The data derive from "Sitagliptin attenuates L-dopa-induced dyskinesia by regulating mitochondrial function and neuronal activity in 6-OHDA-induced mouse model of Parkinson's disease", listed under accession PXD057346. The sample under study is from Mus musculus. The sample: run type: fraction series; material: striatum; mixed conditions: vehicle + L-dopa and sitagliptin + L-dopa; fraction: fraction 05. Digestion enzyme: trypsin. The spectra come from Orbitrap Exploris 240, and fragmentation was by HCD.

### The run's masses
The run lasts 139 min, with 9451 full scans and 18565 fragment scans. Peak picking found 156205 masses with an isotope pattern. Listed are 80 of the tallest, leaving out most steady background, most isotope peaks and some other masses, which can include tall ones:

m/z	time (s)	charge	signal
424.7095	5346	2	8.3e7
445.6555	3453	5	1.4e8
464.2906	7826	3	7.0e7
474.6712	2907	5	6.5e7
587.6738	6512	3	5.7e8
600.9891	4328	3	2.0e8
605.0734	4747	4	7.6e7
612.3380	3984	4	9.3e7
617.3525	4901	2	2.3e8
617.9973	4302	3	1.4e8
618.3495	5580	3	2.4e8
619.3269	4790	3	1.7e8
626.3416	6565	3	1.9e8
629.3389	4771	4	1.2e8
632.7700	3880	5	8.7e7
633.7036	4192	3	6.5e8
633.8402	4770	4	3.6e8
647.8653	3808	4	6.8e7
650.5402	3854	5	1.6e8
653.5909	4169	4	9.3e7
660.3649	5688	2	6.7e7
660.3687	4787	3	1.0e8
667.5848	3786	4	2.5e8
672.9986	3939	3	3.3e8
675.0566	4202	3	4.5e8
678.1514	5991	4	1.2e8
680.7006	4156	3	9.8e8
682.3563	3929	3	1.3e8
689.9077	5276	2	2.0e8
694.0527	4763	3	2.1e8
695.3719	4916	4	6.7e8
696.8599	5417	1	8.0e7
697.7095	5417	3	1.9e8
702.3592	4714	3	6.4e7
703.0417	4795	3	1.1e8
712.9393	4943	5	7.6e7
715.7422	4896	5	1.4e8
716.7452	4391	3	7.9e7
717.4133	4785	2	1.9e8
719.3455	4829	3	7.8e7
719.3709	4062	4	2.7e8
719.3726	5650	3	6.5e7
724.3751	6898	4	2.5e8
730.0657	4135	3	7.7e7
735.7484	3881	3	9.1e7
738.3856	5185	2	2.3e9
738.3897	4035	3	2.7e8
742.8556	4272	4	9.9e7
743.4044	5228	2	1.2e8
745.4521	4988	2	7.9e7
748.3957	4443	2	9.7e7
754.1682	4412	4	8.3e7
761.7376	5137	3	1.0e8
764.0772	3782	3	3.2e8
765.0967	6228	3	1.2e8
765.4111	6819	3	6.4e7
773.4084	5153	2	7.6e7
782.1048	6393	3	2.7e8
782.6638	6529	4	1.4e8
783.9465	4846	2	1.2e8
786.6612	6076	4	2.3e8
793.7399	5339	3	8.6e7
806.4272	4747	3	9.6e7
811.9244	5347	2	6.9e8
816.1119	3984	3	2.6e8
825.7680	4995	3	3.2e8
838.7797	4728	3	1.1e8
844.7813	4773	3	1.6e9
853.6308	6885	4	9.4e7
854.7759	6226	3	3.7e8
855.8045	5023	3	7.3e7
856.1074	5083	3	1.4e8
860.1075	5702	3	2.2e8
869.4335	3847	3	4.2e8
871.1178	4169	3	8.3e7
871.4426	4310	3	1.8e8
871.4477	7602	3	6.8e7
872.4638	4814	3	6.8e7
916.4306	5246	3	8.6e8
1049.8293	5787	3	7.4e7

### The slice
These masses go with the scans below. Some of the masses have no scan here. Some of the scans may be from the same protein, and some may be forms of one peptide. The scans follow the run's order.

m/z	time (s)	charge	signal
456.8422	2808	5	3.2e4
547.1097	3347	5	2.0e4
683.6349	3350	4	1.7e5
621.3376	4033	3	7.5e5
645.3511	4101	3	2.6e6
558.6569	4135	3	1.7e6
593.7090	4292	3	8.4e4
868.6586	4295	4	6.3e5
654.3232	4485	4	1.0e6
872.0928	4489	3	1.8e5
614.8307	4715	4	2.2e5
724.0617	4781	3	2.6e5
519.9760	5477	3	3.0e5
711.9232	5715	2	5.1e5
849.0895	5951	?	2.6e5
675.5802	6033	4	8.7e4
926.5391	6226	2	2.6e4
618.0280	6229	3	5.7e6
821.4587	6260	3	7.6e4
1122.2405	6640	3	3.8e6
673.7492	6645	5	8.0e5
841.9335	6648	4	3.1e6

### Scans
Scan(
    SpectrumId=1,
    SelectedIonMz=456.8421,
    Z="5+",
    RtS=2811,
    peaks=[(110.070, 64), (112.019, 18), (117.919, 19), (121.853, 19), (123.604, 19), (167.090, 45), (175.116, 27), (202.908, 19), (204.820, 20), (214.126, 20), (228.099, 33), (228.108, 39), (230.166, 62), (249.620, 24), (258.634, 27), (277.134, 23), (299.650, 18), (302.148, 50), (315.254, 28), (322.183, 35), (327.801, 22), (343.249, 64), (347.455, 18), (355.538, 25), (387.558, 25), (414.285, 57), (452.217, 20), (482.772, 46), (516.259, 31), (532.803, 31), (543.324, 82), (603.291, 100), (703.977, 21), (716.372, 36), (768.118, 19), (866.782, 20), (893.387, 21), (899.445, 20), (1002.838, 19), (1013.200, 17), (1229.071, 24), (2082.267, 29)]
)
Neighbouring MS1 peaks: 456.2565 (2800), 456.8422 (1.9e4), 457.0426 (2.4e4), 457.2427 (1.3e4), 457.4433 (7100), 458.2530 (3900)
Ranked matches:
* (+229.16)-LAEQHRQIEETLSH(+57.02)FR | 0.75
Peak labels: immonium H = 110.070, y1 = 175.116, tag ion = 230.166, y3++ = 258.634, y4++ = 302.148, a1 = 315.254, y2 = 322.183, b1 = 343.249, b2 = 414.285, b6++ = 482.772, y3 = 516.259, b3 = 543.324, y4 = 603.291, y5 = 716.372

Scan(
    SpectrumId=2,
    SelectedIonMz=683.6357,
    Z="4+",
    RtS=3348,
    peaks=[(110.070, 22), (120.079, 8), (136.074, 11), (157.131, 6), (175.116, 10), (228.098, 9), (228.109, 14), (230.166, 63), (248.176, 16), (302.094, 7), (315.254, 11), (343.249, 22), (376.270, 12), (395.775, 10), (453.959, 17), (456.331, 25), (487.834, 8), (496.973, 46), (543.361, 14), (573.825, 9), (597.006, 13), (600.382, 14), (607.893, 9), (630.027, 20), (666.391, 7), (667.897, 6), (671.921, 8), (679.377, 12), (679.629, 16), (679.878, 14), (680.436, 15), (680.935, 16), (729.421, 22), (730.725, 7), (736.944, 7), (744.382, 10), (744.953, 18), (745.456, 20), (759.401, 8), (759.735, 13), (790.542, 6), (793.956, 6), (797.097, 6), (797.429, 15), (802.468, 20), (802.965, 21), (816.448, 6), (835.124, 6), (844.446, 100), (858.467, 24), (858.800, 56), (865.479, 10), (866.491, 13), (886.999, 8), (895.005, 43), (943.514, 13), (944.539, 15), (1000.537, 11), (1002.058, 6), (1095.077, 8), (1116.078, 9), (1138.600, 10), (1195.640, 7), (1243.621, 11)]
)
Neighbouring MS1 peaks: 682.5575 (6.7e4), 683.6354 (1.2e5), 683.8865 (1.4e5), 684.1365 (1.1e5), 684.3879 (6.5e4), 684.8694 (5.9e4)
Ranked matches:
* (+229.16)-LLSGEDVGQDEGATRALGK(+229.16)K(+229.16) | 0.99
Peak labels: tag ion = 230.166, internal-GED = 302.094, a1 = 315.254, b1 = 343.249, y1 = 376.270, y3++ = 395.775, y9+++ = 453.959, b2 = 456.331, y5++ = 487.834, y10+++ = 496.973, b3 = 543.361, y13+++ = 597.006, b4 = 600.382, y7-NH3++ = 607.893, y14+++ = 630.027, y9-NH3++ = 671.921, precursor-NH3++++ = 679.377, precursor-NH3++++ isotope = 679.629, precursor-NH3++++ 2nd isotope = 679.878, y9++ = 680.436, y9++ isotope = 680.935, b5 = 729.421, y10++ = 744.953, y10++ isotope = 745.456, y18+++ = 759.401, y18+++ isotope = 759.735, y3 = 790.542, y11-NH3++ = 793.956, y19+++ = 797.097, y19+++ isotope = 797.429, y11++ = 802.468, y11++ isotope = 802.965, a6 = 816.448, b6 = 844.446, y12++ = 866.491, y13++ = 895.005, b7 = 943.514, y14++ = 944.539, b8 = 1000.537, y15++ = 1002.058, y17++ = 1095.077, y18++ = 1138.600, b10 = 1243.621

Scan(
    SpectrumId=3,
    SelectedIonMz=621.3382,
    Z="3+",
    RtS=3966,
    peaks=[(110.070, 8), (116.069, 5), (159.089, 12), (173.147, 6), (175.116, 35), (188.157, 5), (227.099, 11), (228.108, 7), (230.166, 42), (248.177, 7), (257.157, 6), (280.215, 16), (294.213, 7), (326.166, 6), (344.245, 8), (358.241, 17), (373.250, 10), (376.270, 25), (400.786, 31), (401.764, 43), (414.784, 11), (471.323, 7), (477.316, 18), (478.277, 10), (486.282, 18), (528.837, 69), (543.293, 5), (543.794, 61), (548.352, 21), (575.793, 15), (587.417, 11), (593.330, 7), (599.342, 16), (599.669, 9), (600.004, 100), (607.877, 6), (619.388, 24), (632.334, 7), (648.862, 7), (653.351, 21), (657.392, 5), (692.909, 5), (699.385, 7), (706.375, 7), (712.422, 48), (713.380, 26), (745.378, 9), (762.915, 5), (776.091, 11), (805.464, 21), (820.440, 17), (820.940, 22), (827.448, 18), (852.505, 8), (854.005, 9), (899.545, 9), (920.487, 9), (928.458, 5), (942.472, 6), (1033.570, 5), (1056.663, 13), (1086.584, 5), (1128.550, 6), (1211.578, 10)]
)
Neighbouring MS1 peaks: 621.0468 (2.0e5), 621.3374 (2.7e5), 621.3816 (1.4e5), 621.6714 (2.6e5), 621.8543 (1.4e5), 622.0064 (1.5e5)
Ranked matches:
* (+229.16)-K(+229.16)M(+15.99)WDDLPEVVR | 0.99
Peak labels: immonium W = 159.089, y1 = 175.116, tag ion = 230.166, y2-NH3 = 257.157, b1++ = 294.213, y3 = 373.250, b5++ = 575.793, b1 = 587.417, y5 = 599.342, precursor-CH4SO+++ = 600.004, b6++ = 632.334, y6 = 712.422, b8++ = 745.378, y7 = 827.448, y8 = 942.472, b5-CH4SO = 1086.584, y9 = 1128.550, y10-CH4SO = 1211.578
Likely co-fragmented peptide: (+229.16)-K(+229.16)QILDWAATK(+229.16), charge 3, m/z 621.05; its peaks: y1 = 376.270, y2 = 477.316, y3 = 548.352, y4 = 619.388, y5 = 805.464, y6 = 920.487, y7 = 1033.570, b5 = 1056.663

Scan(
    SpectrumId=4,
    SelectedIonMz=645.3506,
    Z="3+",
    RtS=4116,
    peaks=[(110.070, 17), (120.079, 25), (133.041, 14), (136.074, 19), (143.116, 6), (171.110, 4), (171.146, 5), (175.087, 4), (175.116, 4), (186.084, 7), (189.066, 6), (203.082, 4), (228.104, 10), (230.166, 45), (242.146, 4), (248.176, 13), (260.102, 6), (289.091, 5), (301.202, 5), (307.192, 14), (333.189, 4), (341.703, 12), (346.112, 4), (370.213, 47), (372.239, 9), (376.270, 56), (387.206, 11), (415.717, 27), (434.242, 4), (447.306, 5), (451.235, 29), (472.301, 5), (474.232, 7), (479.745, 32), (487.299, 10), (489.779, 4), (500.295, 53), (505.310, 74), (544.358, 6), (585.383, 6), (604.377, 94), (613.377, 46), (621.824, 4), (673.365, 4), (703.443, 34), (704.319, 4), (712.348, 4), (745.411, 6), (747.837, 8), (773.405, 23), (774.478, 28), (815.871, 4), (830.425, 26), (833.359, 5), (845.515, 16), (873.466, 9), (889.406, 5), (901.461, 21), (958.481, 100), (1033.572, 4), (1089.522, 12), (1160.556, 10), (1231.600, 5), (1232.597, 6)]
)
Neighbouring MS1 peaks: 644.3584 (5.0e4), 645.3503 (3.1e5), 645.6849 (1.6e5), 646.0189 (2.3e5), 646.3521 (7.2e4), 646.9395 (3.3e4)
Ranked matches:
* (+229.16)-AAQLC(+57.02)GAGMAAVVEK(+229.16) | 0.99
Peak labels: immonium C(cam) = 133.041, internal-AV-CO = 143.116, internal-AV = 171.110, internal-MA-CO = 175.087, internal-GAG = 186.084, internal-GM = 189.066, internal-MA = 203.082, tag ion = 230.166, internal-QL = 242.146, internal-AGM = 260.102, internal-C(+57.02)GA = 289.091, b1 = 301.202, internal-C(+57.02)GAG = 346.112, b2 = 372.239, y1 = 376.270, a3 = 472.301, y2-H2O = 487.299, b3 = 500.295, y2 = 505.310, a4 = 585.383, y3 = 604.377, b4 = 613.377, y4 = 703.443, a5 = 745.411, b5 = 773.405, y5 = 774.478, b6 = 830.425, y6 = 845.515, a7 = 873.466, b7 = 901.461, b8 = 958.481, y8 = 1033.572, b9 = 1089.522, b10 = 1160.556, b11 = 1231.600, b11 isotope = 1232.597

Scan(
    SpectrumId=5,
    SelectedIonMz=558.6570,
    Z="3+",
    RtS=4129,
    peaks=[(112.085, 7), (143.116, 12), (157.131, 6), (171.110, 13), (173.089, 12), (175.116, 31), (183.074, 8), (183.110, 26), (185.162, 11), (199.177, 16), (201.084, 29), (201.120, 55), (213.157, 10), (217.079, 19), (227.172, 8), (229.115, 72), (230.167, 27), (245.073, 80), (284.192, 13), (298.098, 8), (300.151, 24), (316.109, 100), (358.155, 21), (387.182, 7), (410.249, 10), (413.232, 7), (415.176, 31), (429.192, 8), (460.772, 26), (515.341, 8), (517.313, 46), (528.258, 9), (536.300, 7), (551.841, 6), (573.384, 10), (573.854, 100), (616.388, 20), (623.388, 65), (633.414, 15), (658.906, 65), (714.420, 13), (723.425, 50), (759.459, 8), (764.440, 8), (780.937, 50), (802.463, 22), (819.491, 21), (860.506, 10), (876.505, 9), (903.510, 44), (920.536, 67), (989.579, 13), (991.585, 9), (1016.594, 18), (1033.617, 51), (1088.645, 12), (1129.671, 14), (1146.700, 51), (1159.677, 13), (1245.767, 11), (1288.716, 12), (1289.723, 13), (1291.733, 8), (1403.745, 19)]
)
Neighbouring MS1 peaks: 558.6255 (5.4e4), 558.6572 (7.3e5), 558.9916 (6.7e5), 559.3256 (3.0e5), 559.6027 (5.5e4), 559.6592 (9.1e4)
Ranked matches:
* IDEAVLITWTK(+229.16)R | 0.99
Peak labels: immonium R-NH3 = 112.085, internal-AV-CO = 143.116, internal-AV = 171.110, internal-EA-CO = 173.089, y1 = 175.116, internal-EA-H2O = 183.074, internal-VL-CO = 185.162, internal-LI-CO = 199.177, internal-EA = 201.084, a2 = 201.120, internal-VL = 213.157, internal-DE-CO = 217.079, internal-LI = 227.172, b2 = 229.115, tag ion = 230.167, internal-DE = 245.073, internal-AVL = 284.192, internal-DEA-H2O = 298.098, internal-EAV = 300.151, internal-DEA = 316.109, b3 = 358.155, y4++ = 410.249, internal-EAVL = 413.232, internal-DEAV = 415.176, b4 = 429.192, y5++ = 460.772, y2-NH3 = 515.341, y6++ = 517.313, b5 = 528.258, y7++ = 573.854, y3-NH3 = 616.388, y8++ = 623.388, y3 = 633.414, y9++ = 658.906, y10-H2O++ = 714.420, y10++ = 723.425, y11++ = 780.937, y4-NH3 = 802.463, y4 = 819.491, y5-NH3 = 903.510, y5 = 920.536, y6-NH3 = 1016.594, y6 = 1033.617, y7-NH3 = 1129.671, y7 = 1146.700, y8 = 1245.767

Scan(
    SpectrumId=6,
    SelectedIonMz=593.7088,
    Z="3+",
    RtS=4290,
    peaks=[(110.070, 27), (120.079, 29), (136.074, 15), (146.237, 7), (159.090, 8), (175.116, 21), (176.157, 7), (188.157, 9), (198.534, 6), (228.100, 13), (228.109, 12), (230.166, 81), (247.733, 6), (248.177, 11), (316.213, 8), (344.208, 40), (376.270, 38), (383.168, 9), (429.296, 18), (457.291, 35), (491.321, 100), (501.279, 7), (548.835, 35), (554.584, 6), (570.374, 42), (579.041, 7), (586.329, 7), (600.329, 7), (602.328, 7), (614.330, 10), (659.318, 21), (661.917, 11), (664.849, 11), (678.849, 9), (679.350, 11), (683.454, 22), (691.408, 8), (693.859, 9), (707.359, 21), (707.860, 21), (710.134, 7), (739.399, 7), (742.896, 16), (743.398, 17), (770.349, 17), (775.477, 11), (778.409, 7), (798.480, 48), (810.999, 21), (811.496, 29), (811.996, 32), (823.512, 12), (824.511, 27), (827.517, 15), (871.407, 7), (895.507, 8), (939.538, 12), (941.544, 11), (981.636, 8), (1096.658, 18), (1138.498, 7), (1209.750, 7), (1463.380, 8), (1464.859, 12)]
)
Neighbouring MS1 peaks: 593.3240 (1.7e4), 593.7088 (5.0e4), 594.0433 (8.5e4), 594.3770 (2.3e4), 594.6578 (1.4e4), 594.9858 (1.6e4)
Ranked matches:
* (+229.16)-NILIDFTK(+229.16)K(+229.16) | 0.99
Peak labels: immonium F = 120.079, tag ion = 230.166, a1 = 316.213, b1 = 344.208, y1 = 376.270, a2 = 429.296, b2 = 457.291, y4++ = 491.321, y5++ = 548.835, b3 = 570.374, y7++ = 661.917, b4 = 683.454, b5 = 798.480, y4 = 981.636, y5 = 1096.658, y6 = 1209.750

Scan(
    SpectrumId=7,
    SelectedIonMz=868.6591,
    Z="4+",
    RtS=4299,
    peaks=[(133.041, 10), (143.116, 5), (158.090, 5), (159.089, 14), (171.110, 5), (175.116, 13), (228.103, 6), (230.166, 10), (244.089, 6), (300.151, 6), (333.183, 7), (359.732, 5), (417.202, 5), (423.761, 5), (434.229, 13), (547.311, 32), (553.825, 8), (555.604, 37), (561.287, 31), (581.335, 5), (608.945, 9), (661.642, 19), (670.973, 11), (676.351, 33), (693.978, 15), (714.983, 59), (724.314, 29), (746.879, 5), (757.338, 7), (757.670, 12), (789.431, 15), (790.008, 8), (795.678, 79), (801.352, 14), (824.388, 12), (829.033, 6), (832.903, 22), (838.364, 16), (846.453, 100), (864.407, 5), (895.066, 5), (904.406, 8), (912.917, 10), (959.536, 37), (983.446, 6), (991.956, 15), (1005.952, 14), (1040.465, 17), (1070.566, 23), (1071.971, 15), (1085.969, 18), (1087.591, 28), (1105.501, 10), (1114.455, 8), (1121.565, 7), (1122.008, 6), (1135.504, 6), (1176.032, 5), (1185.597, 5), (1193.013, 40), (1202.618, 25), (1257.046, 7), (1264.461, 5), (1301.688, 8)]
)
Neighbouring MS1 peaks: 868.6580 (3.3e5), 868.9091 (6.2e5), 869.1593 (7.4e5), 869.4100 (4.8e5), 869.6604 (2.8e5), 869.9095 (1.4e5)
Ranked matches:
* (+229.16)-K(+229.16)MQC(+57.02)DQSRGDC(+57.02)WC(+57.02)VDQLGLELTGTR | 0.99
Peak labels: immonium C(cam) = 133.041, internal-LG-CO = 143.116, y1-NH3 = 158.090, immonium W = 159.089, internal-LG = 171.110, y1 = 175.116, tag ion = 230.166, internal-DQ = 244.089, internal-GLE = 300.151, y3 = 333.183, b2++ = 359.732, y4-NH3 = 417.202, b3++ = 423.761, y4 = 434.229, y5 = 547.311, b10+++ = 555.604, b5++ = 561.287, b11+++ = 608.945, b12+++ = 670.973, y6 = 676.351, b13+++ = 724.314, b8++ = 746.879, b14+++ = 757.338, b14+++ isotope = 757.670, y7 = 789.431, b15+++ = 795.678, b10-NH3++ = 824.388, b10++ = 832.903, b16+++ = 838.364, y8 = 846.453, precursor-NH3++++ = 864.407, b18+++ = 895.066, b11-NH3++ = 904.406, b11++ = 912.917, y9 = 959.536, b12++ = 1005.952, y10-NH3 = 1070.566, b13++ = 1085.969, y10 = 1087.591, b5 = 1121.565, b14++ = 1135.504, y20++ = 1176.032, y11-NH3 = 1185.597, b15++ = 1193.013, y11 = 1202.618, b16++ = 1257.046, y12 = 1301.688

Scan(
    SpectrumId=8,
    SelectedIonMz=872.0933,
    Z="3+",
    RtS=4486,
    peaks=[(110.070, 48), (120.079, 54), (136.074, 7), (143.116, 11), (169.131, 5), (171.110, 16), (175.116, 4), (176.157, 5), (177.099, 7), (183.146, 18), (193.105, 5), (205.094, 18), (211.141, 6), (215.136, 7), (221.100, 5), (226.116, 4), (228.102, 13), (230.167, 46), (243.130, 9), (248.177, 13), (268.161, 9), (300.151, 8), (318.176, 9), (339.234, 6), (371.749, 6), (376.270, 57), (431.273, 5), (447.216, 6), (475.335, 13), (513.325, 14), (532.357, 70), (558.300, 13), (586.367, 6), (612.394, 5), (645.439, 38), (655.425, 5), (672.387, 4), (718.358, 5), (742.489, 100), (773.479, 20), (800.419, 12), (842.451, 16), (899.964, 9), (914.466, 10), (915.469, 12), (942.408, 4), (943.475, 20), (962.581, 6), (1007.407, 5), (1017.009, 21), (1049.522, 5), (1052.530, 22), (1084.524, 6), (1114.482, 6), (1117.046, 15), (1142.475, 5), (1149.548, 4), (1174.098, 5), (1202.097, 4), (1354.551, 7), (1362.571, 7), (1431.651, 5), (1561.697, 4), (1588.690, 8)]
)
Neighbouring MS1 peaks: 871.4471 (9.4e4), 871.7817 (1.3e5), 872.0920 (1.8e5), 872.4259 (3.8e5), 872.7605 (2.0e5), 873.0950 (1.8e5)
Ranked matches:
* FGIEAFSDC(+57.02)LRYEM(+15.99)HPLGVK(+229.16) | 0.90
Peak labels: immonium H = 110.070, immonium F = 120.079, immonium Y = 136.074, internal-GI-CO = 143.116, internal-GI = 171.110, a2 = 177.099, internal-PL-CO = 183.146, b2 = 205.094, internal-PL = 211.141, internal-IE-CO = 215.136, tag ion = 230.167, internal-IE = 243.130, internal-PLG = 268.161, internal-GIE = 300.151, b3 = 318.176, y5++ = 371.749, y1 = 376.270, b4 = 447.216, y2 = 475.335, y3 = 532.357, y4 = 645.439, y5 = 742.489, y7-CH4SO = 962.581, y16-CH4SO++ = 1052.530, y16++ = 1084.524, b13 = 1588.690

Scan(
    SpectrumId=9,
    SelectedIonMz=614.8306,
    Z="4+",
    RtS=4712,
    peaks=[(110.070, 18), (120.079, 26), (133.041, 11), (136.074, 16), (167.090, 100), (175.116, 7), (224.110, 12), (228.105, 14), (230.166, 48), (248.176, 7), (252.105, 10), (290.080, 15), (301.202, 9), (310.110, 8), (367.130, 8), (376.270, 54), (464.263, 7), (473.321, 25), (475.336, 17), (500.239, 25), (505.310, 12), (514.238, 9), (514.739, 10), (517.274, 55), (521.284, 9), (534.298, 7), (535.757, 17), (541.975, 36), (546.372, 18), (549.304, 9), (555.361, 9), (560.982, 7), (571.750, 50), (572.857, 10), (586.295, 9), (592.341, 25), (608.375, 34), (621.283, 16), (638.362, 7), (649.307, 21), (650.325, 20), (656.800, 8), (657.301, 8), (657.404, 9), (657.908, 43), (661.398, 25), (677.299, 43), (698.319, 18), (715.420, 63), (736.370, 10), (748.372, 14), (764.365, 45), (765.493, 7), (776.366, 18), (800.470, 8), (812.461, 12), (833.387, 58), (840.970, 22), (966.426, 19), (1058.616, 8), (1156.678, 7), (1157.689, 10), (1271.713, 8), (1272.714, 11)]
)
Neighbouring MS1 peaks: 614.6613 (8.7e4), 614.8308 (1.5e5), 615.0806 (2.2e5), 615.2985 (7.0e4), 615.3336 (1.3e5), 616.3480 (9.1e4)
Ranked matches:
* (+229.16)-ATDC(+57.02)VGH(+57.02)DVATLLRDAVK(+229.16) | 0.90
Peak labels: immonium H = 110.070, immonium C(cam) = 133.041, internal-GH(+57.02)-CO = 224.110, tag ion = 230.166, internal-GH(+57.02) = 252.105, b1 = 301.202, internal-H(+57.02)D = 310.110, internal-GH(+57.02)D = 367.130, y1 = 376.270, y2 = 475.336, b7++ = 514.238, b7++ isotope = 514.739, b3 = 517.274, y12+++ = 541.975, y3 = 546.372, y13+++ = 560.982, b8++ = 571.750, y8++ = 572.857, y9++ = 608.375, b9++ = 621.283, a4 = 649.307, b10++ = 656.800, b10++ isotope = 657.301, y10++ = 657.908, y4 = 661.398, b4 = 677.299, b11-H2O++ = 698.319, y11++ = 715.420, a5 = 748.372, b5 = 776.366, y5-NH3 = 800.470, y12++ = 812.461, b6 = 833.387, y13++ = 840.970

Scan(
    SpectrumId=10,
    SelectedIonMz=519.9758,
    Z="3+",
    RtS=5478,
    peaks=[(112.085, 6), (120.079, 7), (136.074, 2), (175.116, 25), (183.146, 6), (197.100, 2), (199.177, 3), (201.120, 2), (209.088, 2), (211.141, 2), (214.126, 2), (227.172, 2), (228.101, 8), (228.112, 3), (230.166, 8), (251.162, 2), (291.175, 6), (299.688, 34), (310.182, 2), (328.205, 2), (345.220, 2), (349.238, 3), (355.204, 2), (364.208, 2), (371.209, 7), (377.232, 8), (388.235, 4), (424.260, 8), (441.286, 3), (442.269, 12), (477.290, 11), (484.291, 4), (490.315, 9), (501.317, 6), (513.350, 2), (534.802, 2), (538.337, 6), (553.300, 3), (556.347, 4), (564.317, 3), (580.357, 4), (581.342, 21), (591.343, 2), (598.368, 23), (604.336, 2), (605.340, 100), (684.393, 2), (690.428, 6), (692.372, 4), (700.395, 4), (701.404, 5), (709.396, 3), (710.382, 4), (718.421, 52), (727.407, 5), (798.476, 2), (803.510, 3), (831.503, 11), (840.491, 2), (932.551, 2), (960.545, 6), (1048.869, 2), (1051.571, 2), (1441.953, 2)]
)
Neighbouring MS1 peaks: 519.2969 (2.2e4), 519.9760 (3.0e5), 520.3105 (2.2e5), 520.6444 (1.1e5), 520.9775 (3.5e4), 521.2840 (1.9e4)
Ranked matches:
* (+229.16)-FLDLLEPLGRR | 0.99
Peak labels: immonium R-NH3 = 112.085, immonium F = 120.079, y1 = 175.116, internal-PL-CO = 183.146, internal-LL-CO = 199.177, internal-PL = 211.141, internal-GR = 214.126, internal-LL = 227.172, tag ion = 230.166, y4++ = 251.162, y5-NH3++ = 291.175, y5++ = 299.688, a1 = 349.238, y6-H2O++ = 355.204, y6++ = 364.208, y3-NH3 = 371.209, b1 = 377.232, y3 = 388.235, internal-PLGR = 424.260, y8++ = 477.290, y4-NH3 = 484.291, b2 = 490.315, y4 = 501.317, y9++ = 534.802, y5-NH3 = 581.342, y10++ = 591.343, y5 = 598.368, b3 = 605.340, a4 = 690.428, y6-H2O = 709.396, y6-NH3 = 710.382, b4 = 718.421, y6 = 727.407, a5 = 803.510, b5 = 831.503, y7 = 840.491, a6 = 932.551, b6 = 960.545, y9-NH3 = 1051.571

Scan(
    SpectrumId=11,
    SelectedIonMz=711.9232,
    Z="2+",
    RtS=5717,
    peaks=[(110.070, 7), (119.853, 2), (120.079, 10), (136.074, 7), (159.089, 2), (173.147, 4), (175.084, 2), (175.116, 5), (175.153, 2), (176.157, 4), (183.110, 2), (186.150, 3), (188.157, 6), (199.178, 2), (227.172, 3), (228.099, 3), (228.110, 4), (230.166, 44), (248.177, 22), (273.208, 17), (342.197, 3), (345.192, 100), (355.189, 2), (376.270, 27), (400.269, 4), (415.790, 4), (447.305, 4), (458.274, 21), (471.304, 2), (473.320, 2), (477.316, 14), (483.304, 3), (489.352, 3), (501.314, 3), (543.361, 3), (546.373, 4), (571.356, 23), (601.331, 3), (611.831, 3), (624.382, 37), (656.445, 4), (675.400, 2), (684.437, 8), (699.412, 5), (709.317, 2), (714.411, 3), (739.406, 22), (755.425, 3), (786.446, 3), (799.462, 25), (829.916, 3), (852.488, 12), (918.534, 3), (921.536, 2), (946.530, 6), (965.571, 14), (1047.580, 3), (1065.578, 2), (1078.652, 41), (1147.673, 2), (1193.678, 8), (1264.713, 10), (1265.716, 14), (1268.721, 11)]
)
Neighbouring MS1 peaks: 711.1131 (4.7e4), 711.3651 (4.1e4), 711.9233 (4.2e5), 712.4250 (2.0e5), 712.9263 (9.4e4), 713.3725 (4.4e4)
Ranked matches:
* (+229.16)-N(+0.98)ILIDFTK(+229.16) | 0.99
Peak labels: immonium F = 120.079, internal-IL-CO = 199.178, internal-IL = 227.172, tag ion = 230.166, internal-LID = 342.197, b1 = 345.192, y1 = 376.270, b2 = 458.274, y2 = 477.316, a3 = 543.361, b3 = 571.356, y3 = 624.382, a4 = 656.445, b4 = 684.437, y4 = 739.406, b5 = 799.462, y5 = 852.488, a6 = 918.534, b6 = 946.530, y6 = 965.571, b7 = 1047.580, y7 = 1078.652

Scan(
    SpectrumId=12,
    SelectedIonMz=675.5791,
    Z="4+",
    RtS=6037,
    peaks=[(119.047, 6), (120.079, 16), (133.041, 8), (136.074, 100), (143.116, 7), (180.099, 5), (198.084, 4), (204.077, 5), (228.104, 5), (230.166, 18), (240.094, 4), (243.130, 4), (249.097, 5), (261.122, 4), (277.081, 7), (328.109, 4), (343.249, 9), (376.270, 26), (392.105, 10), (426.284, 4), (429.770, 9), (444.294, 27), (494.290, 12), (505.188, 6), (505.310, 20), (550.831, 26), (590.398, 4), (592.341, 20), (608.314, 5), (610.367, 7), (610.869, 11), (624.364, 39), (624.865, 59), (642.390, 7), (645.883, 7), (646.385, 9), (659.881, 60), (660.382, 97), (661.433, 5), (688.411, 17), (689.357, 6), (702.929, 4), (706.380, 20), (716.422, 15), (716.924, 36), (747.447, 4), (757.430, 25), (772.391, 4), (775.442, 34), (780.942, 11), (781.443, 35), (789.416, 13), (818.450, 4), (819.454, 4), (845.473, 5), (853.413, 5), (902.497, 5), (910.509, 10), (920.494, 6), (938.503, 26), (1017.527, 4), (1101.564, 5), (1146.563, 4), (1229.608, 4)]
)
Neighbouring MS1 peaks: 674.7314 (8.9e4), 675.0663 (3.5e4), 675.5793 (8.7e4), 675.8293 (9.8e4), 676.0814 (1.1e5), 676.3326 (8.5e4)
Ranked matches:
* (+229.16)-ITPFSYYAGIM(+15.99)EDIM(+15.99)NSEK(+229.16) | 0.99
Peak labels: immonium F = 120.079, immonium Y = 136.074, tag ion = 230.166, b1 = 343.249, y1 = 376.270, internal-M(+15.99)ED = 392.105, b2-H2O = 426.284, b2 = 444.294, internal-IM(+15.99)ED = 505.188, y2 = 505.310, y3 = 592.341, b4 = 688.411, y4-NH3 = 689.357, y4 = 706.380, a5 = 747.447, b5-H2O = 757.430, b5 = 775.442, y5-CH4SO = 789.416, y5 = 853.413, y6-CH4SO = 902.497, a6 = 910.509, b6-H2O = 920.494, b6 = 938.503, y7-CH4SO = 1017.527, b7 = 1101.564, y8-CH4SO = 1146.563

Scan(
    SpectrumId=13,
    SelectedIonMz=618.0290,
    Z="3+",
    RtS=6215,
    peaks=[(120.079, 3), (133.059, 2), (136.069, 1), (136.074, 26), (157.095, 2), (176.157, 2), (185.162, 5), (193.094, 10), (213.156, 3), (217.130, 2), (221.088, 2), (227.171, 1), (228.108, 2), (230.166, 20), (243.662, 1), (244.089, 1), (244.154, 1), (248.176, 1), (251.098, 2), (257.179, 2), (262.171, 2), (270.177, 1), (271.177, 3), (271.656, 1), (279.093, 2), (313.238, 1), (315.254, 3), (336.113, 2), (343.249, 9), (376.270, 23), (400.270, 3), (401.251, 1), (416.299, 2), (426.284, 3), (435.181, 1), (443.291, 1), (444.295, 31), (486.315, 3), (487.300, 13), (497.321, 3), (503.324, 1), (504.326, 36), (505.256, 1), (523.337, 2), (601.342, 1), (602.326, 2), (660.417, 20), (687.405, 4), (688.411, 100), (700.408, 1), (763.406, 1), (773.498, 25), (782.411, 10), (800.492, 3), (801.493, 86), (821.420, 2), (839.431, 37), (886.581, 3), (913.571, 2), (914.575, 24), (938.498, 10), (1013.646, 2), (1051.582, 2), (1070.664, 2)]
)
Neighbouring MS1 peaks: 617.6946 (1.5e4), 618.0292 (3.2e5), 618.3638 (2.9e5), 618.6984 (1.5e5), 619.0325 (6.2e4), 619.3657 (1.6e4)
Ranked matches:
* (+229.16)-LTPFILVGYDQK(+229.16) | 0.99
Peak labels: immonium F = 120.079, immonium Y = 136.074, internal-VG = 157.095, internal-LV-CO = 185.162, internal-GY-CO = 193.094, internal-LV = 213.156, internal-GY = 221.088, internal-IL = 227.171, tag ion = 230.166, internal-DQ = 244.089, y2-NH3++ = 244.154, internal-YD-CO = 251.098, internal-LVG = 270.177, internal-YD = 279.093, a1 = 315.254, internal-GYD = 336.113, b1 = 343.249, y1 = 376.270, a2 = 416.299, b2-H2O = 426.284, internal-VGYD = 435.181, b2 = 444.295, y2-H2O = 486.315, y2-NH3 = 487.300, y2 = 504.326, b3-H2O = 523.337, y3-H2O = 601.342, y3-NH3 = 602.326, a4 = 660.417, b4 = 688.411, a5 = 773.498, y4 = 782.411, b5 = 801.493, y5-H2O = 821.420, y5 = 839.431, a6 = 886.581, b6 = 914.575, y6 = 938.498, b7 = 1013.646, y7 = 1051.582, b8 = 1070.664

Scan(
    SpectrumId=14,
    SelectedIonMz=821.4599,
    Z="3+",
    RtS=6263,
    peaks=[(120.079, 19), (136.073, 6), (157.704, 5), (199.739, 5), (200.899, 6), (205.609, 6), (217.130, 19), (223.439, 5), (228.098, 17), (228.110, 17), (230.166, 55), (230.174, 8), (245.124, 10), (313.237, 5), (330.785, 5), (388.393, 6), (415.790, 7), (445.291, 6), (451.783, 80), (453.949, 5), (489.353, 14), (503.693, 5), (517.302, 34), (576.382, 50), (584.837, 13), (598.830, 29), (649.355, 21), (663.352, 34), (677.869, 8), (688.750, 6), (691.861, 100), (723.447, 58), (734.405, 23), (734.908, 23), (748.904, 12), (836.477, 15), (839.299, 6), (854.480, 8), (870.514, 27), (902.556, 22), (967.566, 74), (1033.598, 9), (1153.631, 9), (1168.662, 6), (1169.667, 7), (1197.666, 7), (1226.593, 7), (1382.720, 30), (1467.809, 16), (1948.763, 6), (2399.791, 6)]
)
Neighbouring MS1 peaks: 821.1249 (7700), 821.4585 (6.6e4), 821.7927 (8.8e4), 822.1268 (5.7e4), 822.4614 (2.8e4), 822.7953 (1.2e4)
Ranked matches:
* (+229.16)-LK(+229.16)SDMYEGLPFFSK(+229.16)L | 0.99
Peak labels: immonium F = 120.079, immonium Y = 136.073, internal-PF-CO = 217.130, tag ion = 230.166, internal-PF = 245.124, internal-K(+229.16)S = 445.291, b4++ = 451.783, y2 = 489.353, b5++ = 517.302, y3 = 576.382, b6++ = 598.830, b7++ = 663.352, b8++ = 691.861, y4 = 723.447, internal-PFFSK(+229.16) = 836.477, y5 = 870.514, b4 = 902.556, y6 = 967.566, b5 = 1033.598, b8 = 1382.720

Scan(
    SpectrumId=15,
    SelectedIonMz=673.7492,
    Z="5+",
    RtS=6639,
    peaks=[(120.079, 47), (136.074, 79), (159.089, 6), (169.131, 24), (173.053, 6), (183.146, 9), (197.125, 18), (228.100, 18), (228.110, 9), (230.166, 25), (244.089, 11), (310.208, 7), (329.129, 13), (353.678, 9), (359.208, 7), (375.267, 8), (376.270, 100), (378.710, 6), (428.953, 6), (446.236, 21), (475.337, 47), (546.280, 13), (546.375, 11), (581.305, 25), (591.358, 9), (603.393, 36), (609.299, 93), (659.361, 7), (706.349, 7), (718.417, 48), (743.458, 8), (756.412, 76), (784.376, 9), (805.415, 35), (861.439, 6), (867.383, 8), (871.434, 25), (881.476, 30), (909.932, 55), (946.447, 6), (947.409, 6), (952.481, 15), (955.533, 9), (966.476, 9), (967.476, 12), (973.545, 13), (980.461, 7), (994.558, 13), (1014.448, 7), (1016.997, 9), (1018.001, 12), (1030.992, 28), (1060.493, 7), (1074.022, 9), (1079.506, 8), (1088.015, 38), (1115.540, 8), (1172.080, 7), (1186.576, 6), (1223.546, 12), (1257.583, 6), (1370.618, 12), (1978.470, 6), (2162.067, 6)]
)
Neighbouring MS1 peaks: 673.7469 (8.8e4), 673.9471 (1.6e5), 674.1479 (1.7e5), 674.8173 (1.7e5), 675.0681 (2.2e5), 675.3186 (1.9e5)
Ranked matches:
* (+229.16)-ESYPVFYLFRDGDLENPVLYN(+0.98)GAVK(+229.16) | 0.99
Peak labels: immonium F = 120.079, immonium Y = 136.074, internal-PV-CO = 169.131, internal-DG = 173.053, internal-PV = 197.125, tag ion = 230.166, internal-EN = 244.089, internal-PVL = 310.208, b1 = 359.208, y1 = 376.270, b2 = 446.236, y2 = 475.337, y3 = 546.375, a3 = 581.305, y4 = 603.393, b3 = 609.299, b4 = 706.349, y5 = 718.417, b5 = 805.415, y6 = 881.476, b13++ = 909.932, b6 = 952.481, b14++ = 966.476, y7 = 994.558, b15++ = 1030.992, b16-NH3++ = 1079.506, b16++ = 1088.015, b7 = 1115.540

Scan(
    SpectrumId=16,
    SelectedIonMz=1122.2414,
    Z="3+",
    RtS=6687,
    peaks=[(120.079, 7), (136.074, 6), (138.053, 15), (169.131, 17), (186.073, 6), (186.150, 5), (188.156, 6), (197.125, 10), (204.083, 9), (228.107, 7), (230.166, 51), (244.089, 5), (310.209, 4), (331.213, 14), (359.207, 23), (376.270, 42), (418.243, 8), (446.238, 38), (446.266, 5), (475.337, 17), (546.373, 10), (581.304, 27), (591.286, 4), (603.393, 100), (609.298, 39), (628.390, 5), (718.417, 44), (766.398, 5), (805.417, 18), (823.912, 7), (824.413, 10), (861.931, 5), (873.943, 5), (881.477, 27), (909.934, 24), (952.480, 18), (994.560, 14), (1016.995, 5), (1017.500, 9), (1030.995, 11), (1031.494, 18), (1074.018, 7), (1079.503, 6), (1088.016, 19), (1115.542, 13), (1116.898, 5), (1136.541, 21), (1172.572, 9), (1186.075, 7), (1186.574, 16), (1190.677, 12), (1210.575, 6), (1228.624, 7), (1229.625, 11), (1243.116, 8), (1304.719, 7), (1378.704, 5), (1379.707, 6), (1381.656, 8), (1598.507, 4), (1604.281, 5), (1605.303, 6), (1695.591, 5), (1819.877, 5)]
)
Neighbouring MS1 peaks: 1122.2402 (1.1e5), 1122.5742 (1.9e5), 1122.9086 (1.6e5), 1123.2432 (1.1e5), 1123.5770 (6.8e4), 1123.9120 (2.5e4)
Same neutral mass as scan 15, in a different charge state. The peaks in common include scan 15's b16++, y1, y2, y3, y4, y5, y6 and y7.
Ranked matches:
* (+229.16)-ESYPVFYLFRDGDLENPVLYN(+0.98)GAVK(+229.16) | 0.99
Peak labels: immonium F = 120.079, immonium Y = 136.074, internal-PV-CO = 169.131, internal-PV = 197.125, tag ion = 230.166, internal-EN = 244.089, internal-PVL = 310.209, a1 = 331.213, b1 = 359.207, y1 = 376.270, a2 = 418.243, b2 = 446.238, y2 = 475.337, y3 = 546.373, a3 = 581.304, b3-H2O = 591.286, y4 = 603.393, b3 = 609.298, y5 = 718.417, b10++ = 766.398, b5 = 805.417, b11++ = 823.912, b11++ isotope = 824.413, y6 = 881.477, b13++ = 909.934, b6 = 952.480, y7 = 994.560, b15++ = 1030.995, b15++ isotope = 1031.494, b16-NH3++ = 1079.503, b16++ = 1088.016, b7 = 1115.542, b17++ = 1136.541, b18++ = 1186.075, b18++ isotope = 1186.574, y9 = 1190.677, b8 = 1228.624, b8 isotope = 1229.625, y10 = 1304.719, y22++ = 1378.704, b21++ = 1381.656

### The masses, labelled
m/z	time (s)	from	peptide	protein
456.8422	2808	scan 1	(+229.16)-LAEQHRQIEETLSH(+57.02)FR (uncertain)	Hk1, if the peptide is right
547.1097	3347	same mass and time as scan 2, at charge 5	(+229.16)-LLSGEDVGQDEGATRALGK(+229.16)K(+229.16)	Sptb
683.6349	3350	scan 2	(+229.16)-LLSGEDVGQDEGATRALGK(+229.16)K(+229.16)	Sptb
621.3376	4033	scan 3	(+229.16)-K(+229.16)M(+15.99)WDDLPEVVR	Bdh1
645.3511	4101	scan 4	(+229.16)-AAQLC(+57.02)GAGMAAVVEK(+229.16)	Hk1
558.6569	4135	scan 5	IDEAVLITWTK(+229.16)R	Hk1
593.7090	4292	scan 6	(+229.16)-NILIDFTK(+229.16)K(+229.16)	Hk1
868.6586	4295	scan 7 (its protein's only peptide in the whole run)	(+229.16)-K(+229.16)MQC(+57.02)DQSRGDC(+57.02)WC(+57.02)VDQLGLELTGTR	Spock2 (rests on one peptide)
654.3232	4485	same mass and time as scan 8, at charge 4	FGIEAFSDC(+57.02)LRYEM(+15.99)HPLGVK(+229.16)	Bdh1
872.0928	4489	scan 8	FGIEAFSDC(+57.02)LRYEM(+15.99)HPLGVK(+229.16)	Bdh1
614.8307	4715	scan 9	(+229.16)-ATDC(+57.02)VGH(+57.02)DVATLLRDAVK(+229.16)	Hk1
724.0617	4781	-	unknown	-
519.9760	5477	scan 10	(+229.16)-FLDLLEPLGRR	Sptb
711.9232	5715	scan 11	(+229.16)-N(+0.98)ILIDFTK(+229.16)	Hk1 (or a close relative)
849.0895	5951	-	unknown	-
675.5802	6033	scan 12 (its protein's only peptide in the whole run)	(+229.16)-ITPFSYYAGIM(+15.99)EDIM(+15.99)NSEK(+229.16)	Fam91a1 (rests on one peptide)
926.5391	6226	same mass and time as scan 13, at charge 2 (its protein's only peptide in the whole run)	(+229.16)-LTPFILVGYDQK(+229.16)	Ca4 (rests on one peptide)
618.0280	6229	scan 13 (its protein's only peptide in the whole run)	(+229.16)-LTPFILVGYDQK(+229.16)	Ca4 (rests on one peptide)
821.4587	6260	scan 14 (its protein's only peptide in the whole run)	(+229.16)-LK(+229.16)SDMYEGLPFFSK(+229.16)L	Pnpla8 (rests on one peptide)
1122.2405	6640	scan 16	(+229.16)-ESYPVFYLFRDGDLENPVLYN(+0.98)GAVK(+229.16)	Erp29
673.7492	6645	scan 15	(+229.16)-ESYPVFYLFRDGDLENPVLYN(+0.98)GAVK(+229.16)	Erp29
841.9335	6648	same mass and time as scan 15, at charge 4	(+229.16)-ESYPVFYLFRDGDLENPVLYN(+0.98)GAVK(+229.16)	Erp29

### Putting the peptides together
- Scans 2 and 10: 2 peptides of Spectrin beta chain, erythrocytic (Sptb, P15508). These scans cover residues 757-776 and 1452-1462 of its 2128 residues.
- Scans 3 and 8: 2 peptides of D-beta-hydroxybutyrate dehydrogenase, mitochondrial (Bdh1, Q80XN0). These scans cover residues 213-232 and 259-269 of its 343 residues.
- Scans 4, 5, 6, 9 and 11: 5 peptides of Hexokinase-1 (Hk1, P17710). These scans cover residues 219-230, 681-698, 812-820 and 886-900 of its 974 residues. 1 of the peptides could also come from a close relative. Scan 1 may belong here too.